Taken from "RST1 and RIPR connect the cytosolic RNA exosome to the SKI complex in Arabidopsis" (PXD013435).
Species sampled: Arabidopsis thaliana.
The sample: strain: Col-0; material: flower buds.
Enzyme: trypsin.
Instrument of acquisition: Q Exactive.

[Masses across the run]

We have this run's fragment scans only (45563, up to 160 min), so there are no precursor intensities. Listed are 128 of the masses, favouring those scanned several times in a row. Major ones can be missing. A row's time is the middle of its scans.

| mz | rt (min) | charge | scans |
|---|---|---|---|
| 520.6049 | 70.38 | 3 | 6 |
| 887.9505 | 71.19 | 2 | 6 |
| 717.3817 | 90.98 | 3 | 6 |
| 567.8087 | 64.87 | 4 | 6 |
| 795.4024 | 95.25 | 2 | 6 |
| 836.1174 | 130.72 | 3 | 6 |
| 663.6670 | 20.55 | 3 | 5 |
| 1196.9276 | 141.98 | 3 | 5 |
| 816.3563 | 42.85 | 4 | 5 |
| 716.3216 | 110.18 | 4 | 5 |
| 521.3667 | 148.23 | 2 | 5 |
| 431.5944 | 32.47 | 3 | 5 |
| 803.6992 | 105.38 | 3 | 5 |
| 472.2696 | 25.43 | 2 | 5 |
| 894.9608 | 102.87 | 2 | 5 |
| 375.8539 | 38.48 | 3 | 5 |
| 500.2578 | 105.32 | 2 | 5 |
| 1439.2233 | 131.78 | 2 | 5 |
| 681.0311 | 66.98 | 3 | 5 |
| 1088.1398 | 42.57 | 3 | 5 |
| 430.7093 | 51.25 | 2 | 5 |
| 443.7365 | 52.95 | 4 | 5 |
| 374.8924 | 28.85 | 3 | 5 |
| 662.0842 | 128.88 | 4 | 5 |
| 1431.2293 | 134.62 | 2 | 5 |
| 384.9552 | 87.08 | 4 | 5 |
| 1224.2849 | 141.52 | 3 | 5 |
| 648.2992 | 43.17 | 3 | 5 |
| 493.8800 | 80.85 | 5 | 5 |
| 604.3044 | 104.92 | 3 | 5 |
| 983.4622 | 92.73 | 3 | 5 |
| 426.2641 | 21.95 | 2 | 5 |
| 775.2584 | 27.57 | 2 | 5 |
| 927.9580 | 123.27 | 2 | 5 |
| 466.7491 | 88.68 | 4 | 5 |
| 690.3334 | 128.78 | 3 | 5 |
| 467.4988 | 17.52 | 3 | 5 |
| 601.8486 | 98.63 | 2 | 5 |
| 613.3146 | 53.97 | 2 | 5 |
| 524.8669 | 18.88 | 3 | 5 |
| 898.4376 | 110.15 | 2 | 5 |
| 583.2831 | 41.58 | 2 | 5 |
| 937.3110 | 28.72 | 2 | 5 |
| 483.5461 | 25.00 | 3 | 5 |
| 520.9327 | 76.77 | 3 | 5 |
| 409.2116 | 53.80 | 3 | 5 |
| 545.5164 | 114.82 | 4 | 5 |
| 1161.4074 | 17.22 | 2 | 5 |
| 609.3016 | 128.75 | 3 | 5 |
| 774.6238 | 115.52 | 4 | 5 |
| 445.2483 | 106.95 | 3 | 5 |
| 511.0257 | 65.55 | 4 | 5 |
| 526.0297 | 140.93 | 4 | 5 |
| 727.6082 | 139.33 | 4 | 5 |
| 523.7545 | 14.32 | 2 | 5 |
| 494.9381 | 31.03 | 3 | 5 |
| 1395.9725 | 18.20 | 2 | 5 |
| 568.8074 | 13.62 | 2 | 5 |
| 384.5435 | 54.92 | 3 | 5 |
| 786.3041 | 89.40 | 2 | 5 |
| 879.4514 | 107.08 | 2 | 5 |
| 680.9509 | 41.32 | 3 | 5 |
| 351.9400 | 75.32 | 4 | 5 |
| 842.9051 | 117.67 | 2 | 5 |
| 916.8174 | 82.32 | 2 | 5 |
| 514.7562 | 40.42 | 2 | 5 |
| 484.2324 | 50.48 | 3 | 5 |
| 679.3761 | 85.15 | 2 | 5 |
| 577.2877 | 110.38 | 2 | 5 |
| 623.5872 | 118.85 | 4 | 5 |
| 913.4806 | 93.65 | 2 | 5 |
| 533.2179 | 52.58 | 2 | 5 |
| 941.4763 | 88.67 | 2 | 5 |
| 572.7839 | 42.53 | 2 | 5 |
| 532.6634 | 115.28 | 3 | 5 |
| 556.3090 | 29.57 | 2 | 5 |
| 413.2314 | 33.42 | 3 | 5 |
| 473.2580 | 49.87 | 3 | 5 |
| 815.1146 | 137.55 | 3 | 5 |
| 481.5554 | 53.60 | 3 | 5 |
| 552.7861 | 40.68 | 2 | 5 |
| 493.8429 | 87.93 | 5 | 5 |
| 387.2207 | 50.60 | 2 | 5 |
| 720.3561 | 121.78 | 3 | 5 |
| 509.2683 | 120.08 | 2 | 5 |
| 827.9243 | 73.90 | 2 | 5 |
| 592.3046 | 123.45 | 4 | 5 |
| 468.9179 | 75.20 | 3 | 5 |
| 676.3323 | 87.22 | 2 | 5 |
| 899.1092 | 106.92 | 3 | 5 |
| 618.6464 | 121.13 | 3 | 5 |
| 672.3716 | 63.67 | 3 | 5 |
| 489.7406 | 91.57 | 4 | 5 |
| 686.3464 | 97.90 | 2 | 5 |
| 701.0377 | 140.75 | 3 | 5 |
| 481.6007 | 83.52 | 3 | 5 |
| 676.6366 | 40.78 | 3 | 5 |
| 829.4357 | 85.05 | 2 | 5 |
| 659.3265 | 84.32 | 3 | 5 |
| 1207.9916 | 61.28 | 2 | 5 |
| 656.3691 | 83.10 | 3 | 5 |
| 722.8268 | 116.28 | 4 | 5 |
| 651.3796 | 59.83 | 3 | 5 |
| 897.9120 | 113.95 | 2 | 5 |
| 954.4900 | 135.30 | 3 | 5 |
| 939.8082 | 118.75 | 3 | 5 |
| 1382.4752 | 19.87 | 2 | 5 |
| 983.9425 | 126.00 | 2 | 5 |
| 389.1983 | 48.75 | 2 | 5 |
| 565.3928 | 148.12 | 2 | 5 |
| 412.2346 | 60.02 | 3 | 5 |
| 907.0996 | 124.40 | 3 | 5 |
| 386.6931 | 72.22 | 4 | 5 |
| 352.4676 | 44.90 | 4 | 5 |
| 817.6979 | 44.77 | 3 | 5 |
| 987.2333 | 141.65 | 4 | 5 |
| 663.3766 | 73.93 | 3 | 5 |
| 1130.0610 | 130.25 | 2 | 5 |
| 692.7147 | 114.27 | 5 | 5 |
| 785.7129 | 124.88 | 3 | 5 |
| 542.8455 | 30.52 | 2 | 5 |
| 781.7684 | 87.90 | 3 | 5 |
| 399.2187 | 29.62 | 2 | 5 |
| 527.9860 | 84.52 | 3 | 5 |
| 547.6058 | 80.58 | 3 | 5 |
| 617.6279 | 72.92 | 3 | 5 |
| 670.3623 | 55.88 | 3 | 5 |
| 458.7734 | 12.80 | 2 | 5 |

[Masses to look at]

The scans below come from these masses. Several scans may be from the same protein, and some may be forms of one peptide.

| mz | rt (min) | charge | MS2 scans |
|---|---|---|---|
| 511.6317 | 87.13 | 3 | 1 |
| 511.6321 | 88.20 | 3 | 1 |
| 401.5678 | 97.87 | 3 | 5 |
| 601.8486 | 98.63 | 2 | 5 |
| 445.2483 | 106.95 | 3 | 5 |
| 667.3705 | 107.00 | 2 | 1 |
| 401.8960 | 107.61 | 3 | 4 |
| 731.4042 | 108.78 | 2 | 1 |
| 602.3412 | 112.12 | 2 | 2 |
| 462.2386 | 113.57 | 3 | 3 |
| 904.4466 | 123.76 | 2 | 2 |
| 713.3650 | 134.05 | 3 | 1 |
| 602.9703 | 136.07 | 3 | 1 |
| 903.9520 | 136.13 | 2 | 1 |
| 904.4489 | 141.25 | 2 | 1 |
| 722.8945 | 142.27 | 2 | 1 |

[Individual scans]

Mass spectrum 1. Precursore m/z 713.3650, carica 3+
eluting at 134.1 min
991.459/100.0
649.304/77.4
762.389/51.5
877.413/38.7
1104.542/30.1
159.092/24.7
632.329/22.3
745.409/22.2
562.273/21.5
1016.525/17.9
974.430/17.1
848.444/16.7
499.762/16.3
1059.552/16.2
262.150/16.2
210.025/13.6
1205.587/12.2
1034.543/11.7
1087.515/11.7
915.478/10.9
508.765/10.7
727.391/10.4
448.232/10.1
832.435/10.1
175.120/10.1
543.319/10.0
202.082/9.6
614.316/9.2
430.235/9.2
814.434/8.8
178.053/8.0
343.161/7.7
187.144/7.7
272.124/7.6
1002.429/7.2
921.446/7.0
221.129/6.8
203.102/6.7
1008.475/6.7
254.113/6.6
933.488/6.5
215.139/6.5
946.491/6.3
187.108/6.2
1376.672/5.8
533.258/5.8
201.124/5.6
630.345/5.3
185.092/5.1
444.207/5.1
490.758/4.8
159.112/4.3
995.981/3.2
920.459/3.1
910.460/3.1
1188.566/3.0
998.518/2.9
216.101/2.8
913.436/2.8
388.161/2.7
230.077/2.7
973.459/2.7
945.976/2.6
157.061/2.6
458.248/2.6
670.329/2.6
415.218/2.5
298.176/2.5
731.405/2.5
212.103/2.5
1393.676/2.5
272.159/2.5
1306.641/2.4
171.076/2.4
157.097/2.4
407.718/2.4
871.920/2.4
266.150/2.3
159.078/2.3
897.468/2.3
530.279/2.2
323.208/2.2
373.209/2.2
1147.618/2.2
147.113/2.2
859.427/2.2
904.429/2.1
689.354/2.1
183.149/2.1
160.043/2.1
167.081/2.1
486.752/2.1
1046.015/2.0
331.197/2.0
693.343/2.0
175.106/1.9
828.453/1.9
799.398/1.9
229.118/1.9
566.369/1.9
Assignment: TTKN[Deamidated]SVISTTLNDLSNWSR (0.98)
Explained peaks: y8 = 991.459; y5 = 649.304; y6 = 762.389; y7 = 877.413; y9 = 1104.542; immonium W = 159.092; b6 = 632.329; b7 = 745.409; y4 = 562.273; b10-H2O = 1016.525; y8-NH3 = 974.430; y2 = 262.150; y10 = 1205.587; b10 = 1034.543; y9-NH3 = 1087.515; b9-H2O = 915.478; b10-H2O++ = 508.765; b7-H2O = 727.391; y3 = 448.232; b8 = 832.435; y1 = 175.120; int. SN = 202.082; b6-H2O = 614.316; b8-H2O = 814.434; int. LND = 343.161; int. TL-CO = 187.144; b2 = 203.102; b9 = 933.488; int. TL = 215.139; int. SV = 187.108; b13 = 1376.672; b5 = 533.258; int. IS = 201.124; b2-H2O = 185.092; int. TLND = 444.207; int. SV-CO = 159.112; y10-NH3 = 1188.566; int. SNW = 388.161; int. ND = 230.077; y8-H2O = 973.459; b9-H2O++ = 458.248; int. N[Deamidated]SVI = 415.218; y12 = 1393.676; y11 = 1306.641; b3-H2O++ = 157.097; b8-H2O++ = 407.718; b7++ = 373.209; b11 = 1147.618; y16++ = 904.429; b3 = 331.197; a2 = 175.106; int. DL = 229.118

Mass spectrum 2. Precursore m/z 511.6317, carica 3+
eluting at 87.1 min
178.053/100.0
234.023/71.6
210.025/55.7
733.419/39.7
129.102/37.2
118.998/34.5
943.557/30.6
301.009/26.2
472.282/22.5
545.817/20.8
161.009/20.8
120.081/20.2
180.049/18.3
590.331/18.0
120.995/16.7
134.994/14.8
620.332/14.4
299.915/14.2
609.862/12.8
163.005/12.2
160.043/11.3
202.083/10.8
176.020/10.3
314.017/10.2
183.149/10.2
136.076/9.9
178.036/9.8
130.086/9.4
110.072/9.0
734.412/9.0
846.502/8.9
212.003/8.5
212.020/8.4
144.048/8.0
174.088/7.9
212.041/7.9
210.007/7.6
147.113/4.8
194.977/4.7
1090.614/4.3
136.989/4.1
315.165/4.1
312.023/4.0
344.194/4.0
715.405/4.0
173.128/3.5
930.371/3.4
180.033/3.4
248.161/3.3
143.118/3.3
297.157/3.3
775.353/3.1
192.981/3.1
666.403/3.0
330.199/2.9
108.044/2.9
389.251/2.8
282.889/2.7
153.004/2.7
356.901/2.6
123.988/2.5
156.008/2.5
Assignment: NSIKFPILDRTTK (0.99)
Explained peaks: y6 = 733.419; y1-H2O = 129.102; y8 = 943.557; y8++ = 472.282; y9++ = 545.817; immonium F = 120.081; b5 = 590.331; y5 = 620.332; y10++ = 609.862; b2 = 202.083; y1-NH3 = 130.086; y7 = 846.502; a2 = 174.088; y1 = 147.113; y9 = 1090.614; b3 = 315.165; b6++ = 344.194; y6-H2O = 715.405; y2 = 248.161; b3-H2O = 297.157; y11++ = 666.403; int. IKF = 389.251

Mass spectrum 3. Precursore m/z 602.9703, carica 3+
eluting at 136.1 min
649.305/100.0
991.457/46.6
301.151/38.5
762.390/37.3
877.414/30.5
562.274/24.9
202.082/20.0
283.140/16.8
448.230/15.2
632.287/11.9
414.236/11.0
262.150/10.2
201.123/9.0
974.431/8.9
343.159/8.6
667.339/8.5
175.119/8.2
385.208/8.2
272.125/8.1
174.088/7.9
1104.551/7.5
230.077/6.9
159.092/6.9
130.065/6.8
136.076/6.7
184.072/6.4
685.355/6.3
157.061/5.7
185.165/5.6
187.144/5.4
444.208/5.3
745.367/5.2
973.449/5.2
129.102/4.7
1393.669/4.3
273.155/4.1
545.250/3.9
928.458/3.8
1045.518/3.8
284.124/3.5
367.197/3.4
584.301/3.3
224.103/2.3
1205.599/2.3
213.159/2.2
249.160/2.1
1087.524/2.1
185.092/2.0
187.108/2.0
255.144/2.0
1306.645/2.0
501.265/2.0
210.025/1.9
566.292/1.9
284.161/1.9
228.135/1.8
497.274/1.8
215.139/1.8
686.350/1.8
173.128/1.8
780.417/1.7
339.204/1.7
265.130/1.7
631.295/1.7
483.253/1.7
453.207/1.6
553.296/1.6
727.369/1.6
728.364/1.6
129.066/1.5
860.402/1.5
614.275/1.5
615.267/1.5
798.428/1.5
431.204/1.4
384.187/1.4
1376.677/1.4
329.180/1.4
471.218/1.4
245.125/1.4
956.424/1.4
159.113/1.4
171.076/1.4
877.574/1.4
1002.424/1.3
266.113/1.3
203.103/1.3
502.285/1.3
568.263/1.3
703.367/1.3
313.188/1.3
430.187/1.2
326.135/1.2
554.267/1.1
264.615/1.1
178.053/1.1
Compared with scan 1, the neutral mass is about 331.18 Da lighter. Recurring here: scan 1's y5, y6, y7, y8, y9, y10, y11 and y12. Shifted by that mass: that scan's b6 to 301.151 (b3 here), b7 to 414.236 (b4 here), b10 to 703.367 (b7 here).
Assignment: NSVISTTLNDLSNWSR (0.99)
Explained peaks: y5 = 649.305; y8 = 991.457; b3 = 301.151; y6 = 762.390; y7 = 877.414; y4 = 562.274; b2 = 202.082; b3-H2O = 283.140; y3 = 448.230; y5-NH3 = 632.287; b4 = 414.236; y2 = 262.150; int. IS = 201.123; y8-NH3 = 974.431; int. LND = 343.159; y1 = 175.119; a2 = 174.088; y9 = 1104.551; int. ND = 230.077; immonium W = 159.092; b2-H2O = 184.072; b7-H2O = 685.355; int. VI-CO = 185.165; int. TL-CO = 187.144; int. TLND = 444.208; y6-NH3 = 745.367; y8-H2O = 973.449; y12 = 1393.669; a3 = 273.155; y4-NH3 = 545.250; b10 = 1045.518; b3-NH3 = 284.124; b6-H2O = 584.301; y10 = 1205.599; int. VI = 213.159; y9-NH3 = 1087.524; int. TT-H2O = 185.092; int. SV = 187.108; y11 = 1306.645; b5 = 501.265; int. LN = 228.135; int. TL = 215.139; int. IS-CO = 173.128; y5-H2O = 631.295; b5-H2O = 483.253; y7-NH3 = 860.402; b8-H2O = 798.428; y3-NH3 = 431.204; int. TLN = 329.180; y2-NH3 = 245.125; int. SV-CO = 159.113; int. TT = 203.103; b7 = 703.367

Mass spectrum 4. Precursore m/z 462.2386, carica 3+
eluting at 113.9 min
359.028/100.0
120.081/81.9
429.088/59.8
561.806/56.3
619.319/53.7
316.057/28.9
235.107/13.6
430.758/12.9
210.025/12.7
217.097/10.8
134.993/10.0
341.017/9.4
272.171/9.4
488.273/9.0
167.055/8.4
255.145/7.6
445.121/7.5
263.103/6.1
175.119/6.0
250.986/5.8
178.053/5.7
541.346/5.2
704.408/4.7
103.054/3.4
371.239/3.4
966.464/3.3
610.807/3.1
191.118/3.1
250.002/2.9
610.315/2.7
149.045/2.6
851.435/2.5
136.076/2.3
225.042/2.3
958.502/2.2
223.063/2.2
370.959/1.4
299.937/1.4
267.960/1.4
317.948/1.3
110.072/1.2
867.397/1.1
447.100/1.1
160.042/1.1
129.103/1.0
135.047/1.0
Assignment: FDFDRYGLVPR (0.99)
Explained peaks: immonium F = 120.081; y9++ = 561.806; y10++ = 619.319; a2 = 235.107; y7++ = 430.758; y2 = 272.171; y8++ = 488.273; y2-NH3 = 255.145; b2 = 263.103; y1 = 175.119; y5 = 541.346; y6 = 704.408; y3 = 371.239; y10-NH3++ = 610.807; y10-H2O++ = 610.315; immonium Y = 136.076; y8-NH3 = 958.502

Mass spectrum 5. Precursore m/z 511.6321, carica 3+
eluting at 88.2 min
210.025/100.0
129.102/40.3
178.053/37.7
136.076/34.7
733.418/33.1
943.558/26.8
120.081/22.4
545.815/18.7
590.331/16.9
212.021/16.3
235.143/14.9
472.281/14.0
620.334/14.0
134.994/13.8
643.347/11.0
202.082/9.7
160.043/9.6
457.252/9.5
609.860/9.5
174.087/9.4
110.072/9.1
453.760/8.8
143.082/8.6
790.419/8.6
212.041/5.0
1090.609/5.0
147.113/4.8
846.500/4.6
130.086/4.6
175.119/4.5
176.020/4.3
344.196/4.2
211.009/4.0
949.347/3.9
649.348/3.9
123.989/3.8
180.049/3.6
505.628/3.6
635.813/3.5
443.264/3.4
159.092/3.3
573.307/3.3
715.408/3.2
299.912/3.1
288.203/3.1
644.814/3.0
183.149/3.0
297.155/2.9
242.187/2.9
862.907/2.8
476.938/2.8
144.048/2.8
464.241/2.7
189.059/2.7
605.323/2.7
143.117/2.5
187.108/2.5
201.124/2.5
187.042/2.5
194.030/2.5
The same precursor as scan 2. Recurring here: scan 2's y5, y6, y7, y8, y8++, y9, y9++ and y10++.
Assignment: NSIKFPILDRTTK (0.99)
Explained peaks: y1-H2O = 129.102; y6 = 733.418; y8 = 943.558; immonium F = 120.081; y9++ = 545.815; b5 = 590.331; y8++ = 472.281; y5 = 620.334; b2 = 202.082; y10++ = 609.860; a2 = 174.087; y9 = 1090.609; y1 = 147.113; y7 = 846.500; y1-NH3 = 130.086; b6++ = 344.196; precursor-H2O+++ = 505.628; b4 = 443.264; b5-NH3 = 573.307; y6-H2O = 715.408; b3-H2O = 297.155

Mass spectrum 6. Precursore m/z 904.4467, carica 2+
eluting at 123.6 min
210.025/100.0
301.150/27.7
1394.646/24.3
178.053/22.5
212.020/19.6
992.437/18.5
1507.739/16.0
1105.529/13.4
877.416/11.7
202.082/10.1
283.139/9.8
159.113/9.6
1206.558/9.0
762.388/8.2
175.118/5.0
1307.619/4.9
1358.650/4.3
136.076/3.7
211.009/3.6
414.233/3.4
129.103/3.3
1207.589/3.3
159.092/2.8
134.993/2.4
Relative to scan 3, the neutral mass is about 0.99 Da heavier. Shared peaks include that scan's b2, b3, b4, y1, y6 and y7. Shifted by that mass: that scan's y8 to 992.437, y9 to 1105.529, y11 to 1307.619, y12 to 1394.646.
Assignment: NSVISTTLN[Deamidated]DLSNWSR (0.99)
Explained peaks: b3 = 301.150; y12 = 1394.646; y8 = 992.437; y13 = 1507.739; y9 = 1105.529; y7 = 877.416; b2 = 202.082; b3-H2O = 283.139; y10 = 1206.558; y6 = 762.388; y1 = 175.118; y11 = 1307.619; b4 = 414.233; immonium W = 159.092

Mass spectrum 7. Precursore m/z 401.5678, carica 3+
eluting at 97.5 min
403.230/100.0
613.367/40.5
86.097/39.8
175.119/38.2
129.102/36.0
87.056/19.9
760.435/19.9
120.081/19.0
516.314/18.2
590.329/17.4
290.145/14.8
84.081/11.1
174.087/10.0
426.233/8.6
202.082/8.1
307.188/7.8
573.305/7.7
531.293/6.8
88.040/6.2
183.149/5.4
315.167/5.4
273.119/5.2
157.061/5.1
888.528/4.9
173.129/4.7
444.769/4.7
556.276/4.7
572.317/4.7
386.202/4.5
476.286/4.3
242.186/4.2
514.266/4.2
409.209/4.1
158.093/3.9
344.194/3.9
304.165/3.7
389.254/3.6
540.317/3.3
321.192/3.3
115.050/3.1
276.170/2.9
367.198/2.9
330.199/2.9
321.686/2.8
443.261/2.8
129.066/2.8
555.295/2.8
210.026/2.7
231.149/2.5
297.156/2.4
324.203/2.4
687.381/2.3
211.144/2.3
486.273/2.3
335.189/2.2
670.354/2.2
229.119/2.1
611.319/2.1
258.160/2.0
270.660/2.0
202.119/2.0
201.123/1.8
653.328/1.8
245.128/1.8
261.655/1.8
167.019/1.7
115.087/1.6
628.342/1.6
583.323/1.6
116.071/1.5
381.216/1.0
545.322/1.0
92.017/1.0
Relative to scan 2, the neutral mass is about 330.19 Da lighter. Shared peaks include scan 2's b2, b3, b5 and b6++. Moved by the same mass, divided by the ion's charge: that scan's y5 to 290.145 (y2 here), y6 to 403.230 (y3 here), y7 to 516.314 (y4 here), y8 to 613.367 (y5 here), y8++ to 307.188 (y5++ here).
Assignment: NSIKFPILDR (0.99)
Explained peaks: y3 = 403.230; y5 = 613.367; immonium L/I = 86.097; y1 = 175.119; a1 = 87.056; y6 = 760.435; immonium F = 120.081; y4 = 516.314; b5 = 590.329; y2 = 290.145; immonium K-NH3 = 84.081; a2 = 174.087; b4-NH3 = 426.233; b2 = 202.082; y5++ = 307.188; b5-NH3 = 573.305; immonium D = 88.040; int. PI-CO = 183.149; b3 = 315.167; y2-NH3 = 273.119; y7 = 888.528; int. SI-CO = 173.129; y7++ = 444.769; b5-H2O = 572.317; y3-NH3 = 386.202; int. SIKF = 476.286; int. IK = 242.186; y1-NH3 = 158.093; b6++ = 344.194; int. IKF = 389.254; int. KF = 276.170; b4 = 443.261; b3-H2O = 297.156; b6 = 687.381; int. PI = 211.144; b6-H2O++ = 335.189; b6-NH3 = 670.354; int. LD = 229.119; y3++ = 202.119; int. SI = 201.123; int. FP = 245.128

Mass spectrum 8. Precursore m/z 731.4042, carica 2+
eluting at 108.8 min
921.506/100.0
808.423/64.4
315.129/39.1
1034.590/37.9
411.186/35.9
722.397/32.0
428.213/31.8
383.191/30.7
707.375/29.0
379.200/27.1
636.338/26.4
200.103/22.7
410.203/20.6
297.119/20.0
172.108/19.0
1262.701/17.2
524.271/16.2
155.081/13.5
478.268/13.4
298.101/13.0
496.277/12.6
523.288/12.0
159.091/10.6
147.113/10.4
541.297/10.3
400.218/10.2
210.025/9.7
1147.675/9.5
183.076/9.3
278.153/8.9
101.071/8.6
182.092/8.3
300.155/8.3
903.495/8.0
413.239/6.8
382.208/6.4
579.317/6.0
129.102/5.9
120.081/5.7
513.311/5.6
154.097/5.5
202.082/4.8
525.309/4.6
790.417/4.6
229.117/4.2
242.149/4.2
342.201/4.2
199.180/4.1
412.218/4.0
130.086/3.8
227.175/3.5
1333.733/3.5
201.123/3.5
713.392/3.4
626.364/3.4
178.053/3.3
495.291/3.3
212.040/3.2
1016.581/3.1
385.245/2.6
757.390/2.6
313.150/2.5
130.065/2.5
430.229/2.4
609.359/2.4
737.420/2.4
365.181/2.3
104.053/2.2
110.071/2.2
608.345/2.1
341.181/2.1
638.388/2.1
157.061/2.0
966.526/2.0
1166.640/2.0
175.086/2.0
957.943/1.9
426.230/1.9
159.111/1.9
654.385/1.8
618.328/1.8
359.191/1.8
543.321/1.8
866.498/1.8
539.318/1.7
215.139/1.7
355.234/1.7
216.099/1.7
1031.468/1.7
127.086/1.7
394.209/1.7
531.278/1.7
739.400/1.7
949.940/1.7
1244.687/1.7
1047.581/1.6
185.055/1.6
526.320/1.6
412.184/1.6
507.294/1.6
Assignment: QADLILTAGTVTMK (0.99)
Explained peaks: y9 = 921.506; y8 = 808.423; b3 = 315.129; y10 = 1034.590; b4-NH3 = 411.186; precursor-H2O++ = 722.397; b4 = 428.213; y7 = 707.375; y3 = 379.200; y6 = 636.338; b2 = 200.103; b4-H2O = 410.203; b3-H2O = 297.119; a2 = 172.108; y12 = 1262.701; b5-NH3 = 524.271; y4 = 478.268; b3-NH3 = 298.101; b5-H2O = 523.288; y1 = 147.113; b5 = 541.297; a4 = 400.218; y11 = 1147.675; b2-NH3 = 183.076; y2 = 278.153; a1 = 101.071; b2-H2O = 182.092; int. ADL = 300.155; y9-H2O = 903.495; int. ADLI = 413.239; y5 = 579.317; y1-H2O = 129.102; y8-H2O = 790.417; int. DL = 229.117; int. DLI = 342.201; int. LI-CO = 199.180; y1-NH3 = 130.086; int. LI = 227.175; y13 = 1333.733; int. TV = 201.123; y10-H2O = 1016.581; b7-H2O = 737.420; immonium M = 104.053; b10-H2O = 966.526; b12-H2O = 1166.640; b6 = 654.385; y6-H2O = 618.328; int. GTVT = 359.191; int. LT = 215.139; y12-H2O = 1244.687

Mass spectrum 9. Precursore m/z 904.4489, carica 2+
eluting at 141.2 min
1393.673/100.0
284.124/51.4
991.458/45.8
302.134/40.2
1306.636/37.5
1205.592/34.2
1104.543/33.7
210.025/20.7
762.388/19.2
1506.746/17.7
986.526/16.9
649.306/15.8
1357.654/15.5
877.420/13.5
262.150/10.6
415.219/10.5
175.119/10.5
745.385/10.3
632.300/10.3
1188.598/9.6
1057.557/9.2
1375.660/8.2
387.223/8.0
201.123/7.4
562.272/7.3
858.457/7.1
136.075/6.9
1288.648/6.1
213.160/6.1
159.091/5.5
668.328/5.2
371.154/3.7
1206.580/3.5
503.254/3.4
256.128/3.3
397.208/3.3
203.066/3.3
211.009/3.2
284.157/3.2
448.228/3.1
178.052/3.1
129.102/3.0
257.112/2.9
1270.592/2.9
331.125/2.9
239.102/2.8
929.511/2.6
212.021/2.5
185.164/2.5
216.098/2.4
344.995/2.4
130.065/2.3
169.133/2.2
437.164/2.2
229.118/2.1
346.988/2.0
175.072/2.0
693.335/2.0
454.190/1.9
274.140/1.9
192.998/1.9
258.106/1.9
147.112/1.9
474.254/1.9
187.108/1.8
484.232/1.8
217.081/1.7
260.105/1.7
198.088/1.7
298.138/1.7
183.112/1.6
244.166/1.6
Same precursor as scan 6, but 18 min later. A modification may sit on another residue here, which would move the fragments between the two sites. Shared peaks include that scan's y1, y6 and y7.
Assignment: N[Deamidated]SVISTTLNDLSNWSR (0.98)
Explained peaks: y12 = 1393.673; b3-H2O = 284.124; y8 = 991.458; b3 = 302.134; y11 = 1306.636; y10 = 1205.592; y9 = 1104.543; y6 = 762.388; y13 = 1506.746; y5 = 649.306; y7 = 877.420; y2 = 262.150; b4 = 415.219; y1 = 175.119; y12-H2O = 1375.660; a4 = 387.223; int. IS = 201.123; y4 = 562.272; int. VI = 213.160; immonium W = 159.091; b4-H2O = 397.208; b2 = 203.066; y3 = 448.228; int. VI-CO = 185.164; int. DL = 229.118; a2 = 175.072; a3 = 274.140; int. SV = 187.108; int. IS-H2O = 183.112

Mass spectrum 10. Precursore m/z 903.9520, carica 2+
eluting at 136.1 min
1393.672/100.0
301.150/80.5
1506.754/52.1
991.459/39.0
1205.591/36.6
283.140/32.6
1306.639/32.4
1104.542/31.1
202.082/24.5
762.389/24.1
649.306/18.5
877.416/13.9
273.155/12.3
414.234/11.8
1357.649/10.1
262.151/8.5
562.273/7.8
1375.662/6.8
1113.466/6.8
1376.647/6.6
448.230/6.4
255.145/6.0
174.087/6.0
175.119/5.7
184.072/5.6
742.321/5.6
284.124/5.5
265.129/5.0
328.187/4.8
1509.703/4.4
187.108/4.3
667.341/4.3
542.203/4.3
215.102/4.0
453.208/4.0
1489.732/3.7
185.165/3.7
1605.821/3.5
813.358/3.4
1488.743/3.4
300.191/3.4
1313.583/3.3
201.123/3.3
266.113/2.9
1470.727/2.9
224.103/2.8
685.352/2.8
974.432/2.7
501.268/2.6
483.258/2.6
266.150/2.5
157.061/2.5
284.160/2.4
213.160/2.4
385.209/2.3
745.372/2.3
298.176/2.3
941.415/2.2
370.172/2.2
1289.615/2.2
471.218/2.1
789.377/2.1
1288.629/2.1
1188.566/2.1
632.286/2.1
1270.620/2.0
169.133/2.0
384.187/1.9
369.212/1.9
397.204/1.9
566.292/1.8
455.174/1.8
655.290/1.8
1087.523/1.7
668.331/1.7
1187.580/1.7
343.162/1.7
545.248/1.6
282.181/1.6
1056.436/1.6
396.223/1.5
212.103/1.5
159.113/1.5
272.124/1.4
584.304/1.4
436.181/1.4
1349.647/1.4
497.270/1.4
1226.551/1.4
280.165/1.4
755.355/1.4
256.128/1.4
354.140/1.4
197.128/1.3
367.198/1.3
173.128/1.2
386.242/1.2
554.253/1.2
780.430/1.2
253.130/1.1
The same neutral mass as scan 3, in a different charge state and at about the same time. Recurring here: that scan's y5, y6, y7, y8, y9, y10, y11 and y12.
Assignment: NSVISTTLNDLSNWSR (0.99)
Explained peaks: y12 = 1393.672; b3 = 301.150; y13 = 1506.754; y8 = 991.459; y10 = 1205.591; b3-H2O = 283.140; y11 = 1306.639; y9 = 1104.542; b2 = 202.082; y6 = 762.389; y5 = 649.306; y7 = 877.416; a3 = 273.155; b4 = 414.234; y2 = 262.151; y4 = 562.273; y12-H2O = 1375.662; y12-NH3 = 1376.647; y3 = 448.230; a2 = 174.087; y1 = 175.119; b2-H2O = 184.072; b3-NH3 = 284.124; int. SV = 187.108; y13-NH3 = 1489.732; int. VI-CO = 185.165; y14 = 1605.821; y13-H2O = 1488.743; int. SVI = 300.191; int. IS = 201.123; b7-H2O = 685.352; y8-NH3 = 974.432; b5 = 501.268; b5-H2O = 483.258; int. VI = 213.160; y11-NH3 = 1289.615; y11-H2O = 1288.629; y10-NH3 = 1188.566; b4-NH3 = 397.204; y9-NH3 = 1087.523; y10-H2O = 1187.580; int. LND = 343.162; y4-NH3 = 545.248; int. SVI-H2O = 282.181; b4-H2O = 396.223; int. SV-CO = 159.113; b6-H2O = 584.304; int. IS-CO = 173.128; a4 = 386.242

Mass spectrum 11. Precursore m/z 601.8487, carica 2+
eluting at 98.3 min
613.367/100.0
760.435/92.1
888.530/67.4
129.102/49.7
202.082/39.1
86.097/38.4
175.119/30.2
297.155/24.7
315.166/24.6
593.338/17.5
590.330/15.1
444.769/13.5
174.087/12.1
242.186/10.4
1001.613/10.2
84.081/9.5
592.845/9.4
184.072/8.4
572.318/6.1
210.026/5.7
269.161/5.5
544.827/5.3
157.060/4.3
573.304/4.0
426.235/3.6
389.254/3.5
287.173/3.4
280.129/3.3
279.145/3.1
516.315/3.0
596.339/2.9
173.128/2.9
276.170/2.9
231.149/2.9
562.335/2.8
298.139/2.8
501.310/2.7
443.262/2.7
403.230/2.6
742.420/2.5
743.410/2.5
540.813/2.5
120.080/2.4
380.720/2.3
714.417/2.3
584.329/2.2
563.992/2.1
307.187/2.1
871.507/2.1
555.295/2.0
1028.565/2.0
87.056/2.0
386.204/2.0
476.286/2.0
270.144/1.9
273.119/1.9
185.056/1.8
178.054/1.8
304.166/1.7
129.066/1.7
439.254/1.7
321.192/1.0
The same neutral mass as scan 7, at another charge. Recurring here: that scan's y1, y3, y4, y5, y5++, y6, y7 and y7++.
Assignment: NSIKFPILDR (0.99)
Explained peaks: y5 = 613.367; y6 = 760.435; y7 = 888.530; b2 = 202.082; immonium L/I = 86.097; y1 = 175.119; b3-H2O = 297.155; b3 = 315.166; precursor-NH3++ = 593.338; b5 = 590.330; y7++ = 444.769; a2 = 174.087; int. IK = 242.186; y8 = 1001.613; immonium K-NH3 = 84.081; precursor-H2O++ = 592.845; b2-H2O = 184.072; b5-H2O = 572.318; y9++ = 544.827; b5-NH3 = 573.304; b4-NH3 = 426.235; int. IKF = 389.254; a3 = 287.173; y4 = 516.315; y5-NH3 = 596.339; int. KF = 276.170; a5 = 562.335; b3-NH3 = 298.139; y8++ = 501.310; b4 = 443.262; y3 = 403.230; y6-H2O = 742.420; y6-NH3 = 743.410; immonium F = 120.080; y6++ = 380.720; y5++ = 307.187; y7-NH3 = 871.507; a1 = 87.056; y3-NH3 = 386.204; int. SIKF = 476.286; y2-NH3 = 273.119; b2-NH3 = 185.056; int. PILD = 439.254

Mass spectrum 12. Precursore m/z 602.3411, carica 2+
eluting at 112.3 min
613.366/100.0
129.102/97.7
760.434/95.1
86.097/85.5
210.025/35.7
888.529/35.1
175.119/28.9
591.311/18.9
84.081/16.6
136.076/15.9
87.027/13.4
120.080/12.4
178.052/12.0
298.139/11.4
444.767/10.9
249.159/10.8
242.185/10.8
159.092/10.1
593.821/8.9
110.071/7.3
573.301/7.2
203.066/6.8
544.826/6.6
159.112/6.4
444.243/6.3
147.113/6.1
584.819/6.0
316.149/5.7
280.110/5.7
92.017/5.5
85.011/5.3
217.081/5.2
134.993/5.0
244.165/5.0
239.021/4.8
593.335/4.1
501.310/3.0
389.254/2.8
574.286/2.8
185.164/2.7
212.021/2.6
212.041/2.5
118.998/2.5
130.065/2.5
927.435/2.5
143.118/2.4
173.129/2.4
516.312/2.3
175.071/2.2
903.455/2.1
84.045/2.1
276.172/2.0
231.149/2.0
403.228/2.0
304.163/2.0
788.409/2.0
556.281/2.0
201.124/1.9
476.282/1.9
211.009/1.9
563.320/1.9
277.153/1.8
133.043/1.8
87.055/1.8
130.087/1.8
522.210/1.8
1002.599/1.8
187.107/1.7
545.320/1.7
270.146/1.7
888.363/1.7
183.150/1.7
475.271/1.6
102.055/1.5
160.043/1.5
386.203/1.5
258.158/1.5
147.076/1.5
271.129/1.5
Relative to scan 11, the neutral mass is about 0.98 Da heavier. The peaks in common include that scan's y3, y4, y5, y6, y7, y7++, y8++ and y9++. Shifted by that mass: scan 11's b2 to 203.066, b3 to 316.149, b4 to 444.243, b5 to 591.311.
Assignment: N[Deamidated]SIKFPILDR (0.99)
Explained peaks: y5 = 613.366; y6 = 760.434; immonium L/I = 86.097; y7 = 888.529; y1 = 175.119; b5 = 591.311; immonium K-NH3 = 84.081; immonium F = 120.080; b3-H2O = 298.139; y7++ = 444.767; int. IK = 242.185; precursor-NH3++ = 593.821; b5-H2O = 573.301; b2 = 203.066; y9++ = 544.826; b4 = 444.243; b3 = 316.149; precursor-H2O++ = 593.335; y8++ = 501.310; int. IKF = 389.254; b5-NH3 = 574.286; int. SI-CO = 173.129; y4 = 516.312; a2 = 175.071; int. KF = 276.172; y3 = 403.228; int. SI = 201.124; a5 = 563.320; y3-NH3 = 386.203

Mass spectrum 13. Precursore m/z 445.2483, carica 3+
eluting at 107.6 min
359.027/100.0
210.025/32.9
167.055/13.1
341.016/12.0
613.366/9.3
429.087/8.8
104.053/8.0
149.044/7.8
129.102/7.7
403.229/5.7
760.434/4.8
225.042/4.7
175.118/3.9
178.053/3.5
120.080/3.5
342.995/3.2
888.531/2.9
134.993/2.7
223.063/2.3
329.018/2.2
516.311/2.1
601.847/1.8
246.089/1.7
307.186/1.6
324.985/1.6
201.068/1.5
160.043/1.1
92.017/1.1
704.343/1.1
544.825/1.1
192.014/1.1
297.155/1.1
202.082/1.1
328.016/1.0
Relative to scan 11, the neutral mass is about 131.04 Da heavier. The peaks in common include scan 11's y1, y3, y4, y5, y5++, y6, y7 and y9++.
Assignment: MNSIKFPILDR (0.99)
Explained peaks: y5 = 613.366; immonium M = 104.053; y3 = 403.229; y6 = 760.434; y1 = 175.118; immonium F = 120.080; y7 = 888.531; y4 = 516.311; y10++ = 601.847; b2 = 246.089; y5++ = 307.186; b6-NH3 = 704.343; y9++ = 544.825

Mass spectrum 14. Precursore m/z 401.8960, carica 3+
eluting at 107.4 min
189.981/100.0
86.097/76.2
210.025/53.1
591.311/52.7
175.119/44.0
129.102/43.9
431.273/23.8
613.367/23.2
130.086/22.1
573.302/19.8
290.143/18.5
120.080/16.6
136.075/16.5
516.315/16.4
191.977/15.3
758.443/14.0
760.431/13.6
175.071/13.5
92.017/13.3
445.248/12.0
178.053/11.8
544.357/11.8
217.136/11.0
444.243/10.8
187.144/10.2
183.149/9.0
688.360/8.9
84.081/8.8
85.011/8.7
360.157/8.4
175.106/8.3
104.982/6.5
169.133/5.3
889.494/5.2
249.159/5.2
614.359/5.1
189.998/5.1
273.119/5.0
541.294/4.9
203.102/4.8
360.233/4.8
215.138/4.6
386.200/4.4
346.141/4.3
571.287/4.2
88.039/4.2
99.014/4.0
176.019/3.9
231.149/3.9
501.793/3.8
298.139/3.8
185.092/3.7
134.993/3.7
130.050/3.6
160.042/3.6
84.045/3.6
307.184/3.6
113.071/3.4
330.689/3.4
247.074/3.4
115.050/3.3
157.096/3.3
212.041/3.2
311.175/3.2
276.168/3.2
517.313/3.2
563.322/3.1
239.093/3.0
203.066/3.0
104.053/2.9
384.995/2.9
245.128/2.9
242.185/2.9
The same neutral mass as scan 12, at another charge, but 5 min earlier. The peaks in common include that scan's b2, b4, b5, y1, y4, y5 and y6.
Assignment: N[Deamidated]SIKFPILDR (0.98)
Explained peaks: immonium L/I = 86.097; b5 = 591.311; y1 = 175.119; y5 = 613.367; b5-H2O = 573.302; y2 = 290.143; immonium F = 120.080; y4 = 516.315; y6 = 760.431; a2 = 175.071; b4 = 444.243; b6 = 688.360; immonium K-NH3 = 84.081; y2-NH3 = 273.119; y3-NH3 = 386.200; a1 = 88.039; b3-H2O = 298.139; y5++ = 307.184; b2 = 203.066

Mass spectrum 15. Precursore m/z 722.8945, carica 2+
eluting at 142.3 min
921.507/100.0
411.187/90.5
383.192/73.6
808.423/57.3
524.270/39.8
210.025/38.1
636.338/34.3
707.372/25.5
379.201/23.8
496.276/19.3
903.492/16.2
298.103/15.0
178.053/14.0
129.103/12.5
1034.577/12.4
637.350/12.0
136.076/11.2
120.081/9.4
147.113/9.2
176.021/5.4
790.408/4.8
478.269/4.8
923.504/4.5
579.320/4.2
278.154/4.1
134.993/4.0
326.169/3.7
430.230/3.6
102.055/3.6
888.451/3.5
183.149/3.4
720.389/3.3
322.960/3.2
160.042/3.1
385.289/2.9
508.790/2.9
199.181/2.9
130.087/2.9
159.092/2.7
Relative to scan 8, the neutral mass is about 17.02 Da lighter. Recurring here: that scan's y2, y3, y4, y5, y6, y7, y8 and y9. Moved by the same mass: that scan's b3 to 298.103, b4 to 411.187, b5 to 524.270, b6 to 637.350.
Assignment: [Gln->pyro-Glu]-QADLILTAGTVTMK (0.90)
Explained peaks: y9 = 921.507; b4 = 411.187; a4 = 383.192; y8 = 808.423; b5 = 524.270; y6 = 636.338; y7 = 707.372; y3 = 379.201; a5 = 496.276; y9-H2O = 903.492; b3 = 298.103; y1-H2O = 129.103; b6 = 637.350; y1 = 147.113; y8-H2O = 790.408; y4 = 478.269; y5 = 579.320; y2 = 278.154; b7-H2O = 720.389; y10-H2O++ = 508.790; y1-NH3 = 130.087

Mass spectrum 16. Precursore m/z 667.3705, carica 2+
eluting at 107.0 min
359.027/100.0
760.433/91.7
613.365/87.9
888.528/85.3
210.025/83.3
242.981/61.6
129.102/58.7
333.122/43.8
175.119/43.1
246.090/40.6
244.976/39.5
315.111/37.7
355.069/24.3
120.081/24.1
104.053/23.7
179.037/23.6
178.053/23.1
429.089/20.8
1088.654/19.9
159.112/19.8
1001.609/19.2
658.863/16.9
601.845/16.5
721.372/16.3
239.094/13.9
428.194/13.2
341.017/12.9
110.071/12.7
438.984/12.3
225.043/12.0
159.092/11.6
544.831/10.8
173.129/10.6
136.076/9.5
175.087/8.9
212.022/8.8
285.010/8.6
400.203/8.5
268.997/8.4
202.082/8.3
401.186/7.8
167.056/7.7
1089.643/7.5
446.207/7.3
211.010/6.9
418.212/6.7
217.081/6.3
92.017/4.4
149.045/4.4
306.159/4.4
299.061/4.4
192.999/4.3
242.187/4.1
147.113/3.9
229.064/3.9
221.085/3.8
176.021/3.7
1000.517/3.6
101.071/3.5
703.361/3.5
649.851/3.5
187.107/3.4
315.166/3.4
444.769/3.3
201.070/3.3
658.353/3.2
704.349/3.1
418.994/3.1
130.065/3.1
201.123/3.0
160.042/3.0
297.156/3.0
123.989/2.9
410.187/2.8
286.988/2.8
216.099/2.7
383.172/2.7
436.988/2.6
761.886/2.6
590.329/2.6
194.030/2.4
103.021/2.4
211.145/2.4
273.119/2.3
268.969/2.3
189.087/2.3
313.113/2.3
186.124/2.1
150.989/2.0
Same neutral mass as scan 13, in a different charge state. Shared peaks include that scan's b2, y1, y5, y6, y7, y9++ and y10++.
Assignment: MNSIKFPILDR (0.99)
Explained peaks: y6 = 760.433; y5 = 613.365; y7 = 888.528; b3 = 333.122; y1 = 175.119; b2 = 246.090; b3-H2O = 315.111; immonium F = 120.081; immonium M = 104.053; y9 = 1088.654; y8 = 1001.609; precursor-NH3++ = 658.863; y10++ = 601.845; b6 = 721.372; b4-H2O = 428.194; y9++ = 544.831; int. SI-CO = 173.129; int. NS = 202.082; b4 = 446.207; a4 = 418.212; int. IK = 242.187; b2-NH3 = 229.064; b6-H2O = 703.361; int. NSI = 315.166; y7++ = 444.769; precursor-H2O++ = 658.353; b6-NH3 = 704.349; int. SI = 201.123; int. NSI-H2O = 297.156; int. PI = 211.145; y2-NH3 = 273.119

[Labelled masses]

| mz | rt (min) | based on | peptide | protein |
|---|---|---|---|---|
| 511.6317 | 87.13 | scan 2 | NSIKFPILDRTTK | ndhK |
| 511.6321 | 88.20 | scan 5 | NSIKFPILDRTTK | ndhK |
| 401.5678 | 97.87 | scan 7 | NSIKFPILDR | ndhK |
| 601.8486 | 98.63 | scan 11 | NSIKFPILDR | ndhK |
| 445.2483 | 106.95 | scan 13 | MNSIKFPILDR | ndhK |
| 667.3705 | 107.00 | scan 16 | MNSIKFPILDR | ndhK |
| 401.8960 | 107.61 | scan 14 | N[Deamidated]SIKFPILDR | ndhK |
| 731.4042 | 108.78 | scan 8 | QADLILTAGTVTMK | ndhK |
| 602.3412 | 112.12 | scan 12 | N[Deamidated]SIKFPILDR | ndhK |
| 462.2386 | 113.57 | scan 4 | FDFDRYGLVPR | ndhK |
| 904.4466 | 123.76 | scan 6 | NSVISTTLN[Deamidated]DLSNWSR | ndhK |
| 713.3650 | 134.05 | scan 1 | TTKN[Deamidated]SVISTTLNDLSNWSR | ndhK |
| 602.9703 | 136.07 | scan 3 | NSVISTTLNDLSNWSR | ndhK |
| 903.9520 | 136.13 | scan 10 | NSVISTTLNDLSNWSR | ndhK |
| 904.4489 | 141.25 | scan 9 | N[Deamidated]SVISTTLNDLSNWSR | ndhK |
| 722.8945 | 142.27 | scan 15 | [Gln->pyro-Glu]-QADLILTAGTVTMK | ndhK |

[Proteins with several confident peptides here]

- Scans 1, 2, 3, 4, 5, 6, 7, 8, 9, 10, 11, 12, 13, 14, 15 and 16: 7 peptides of NAD(P)H-quinone oxidoreductase subunit K, chloroplastic (ndhK, P56756). These scans cover residues 1-30, 56-66 and 71-84 of its 225 residues.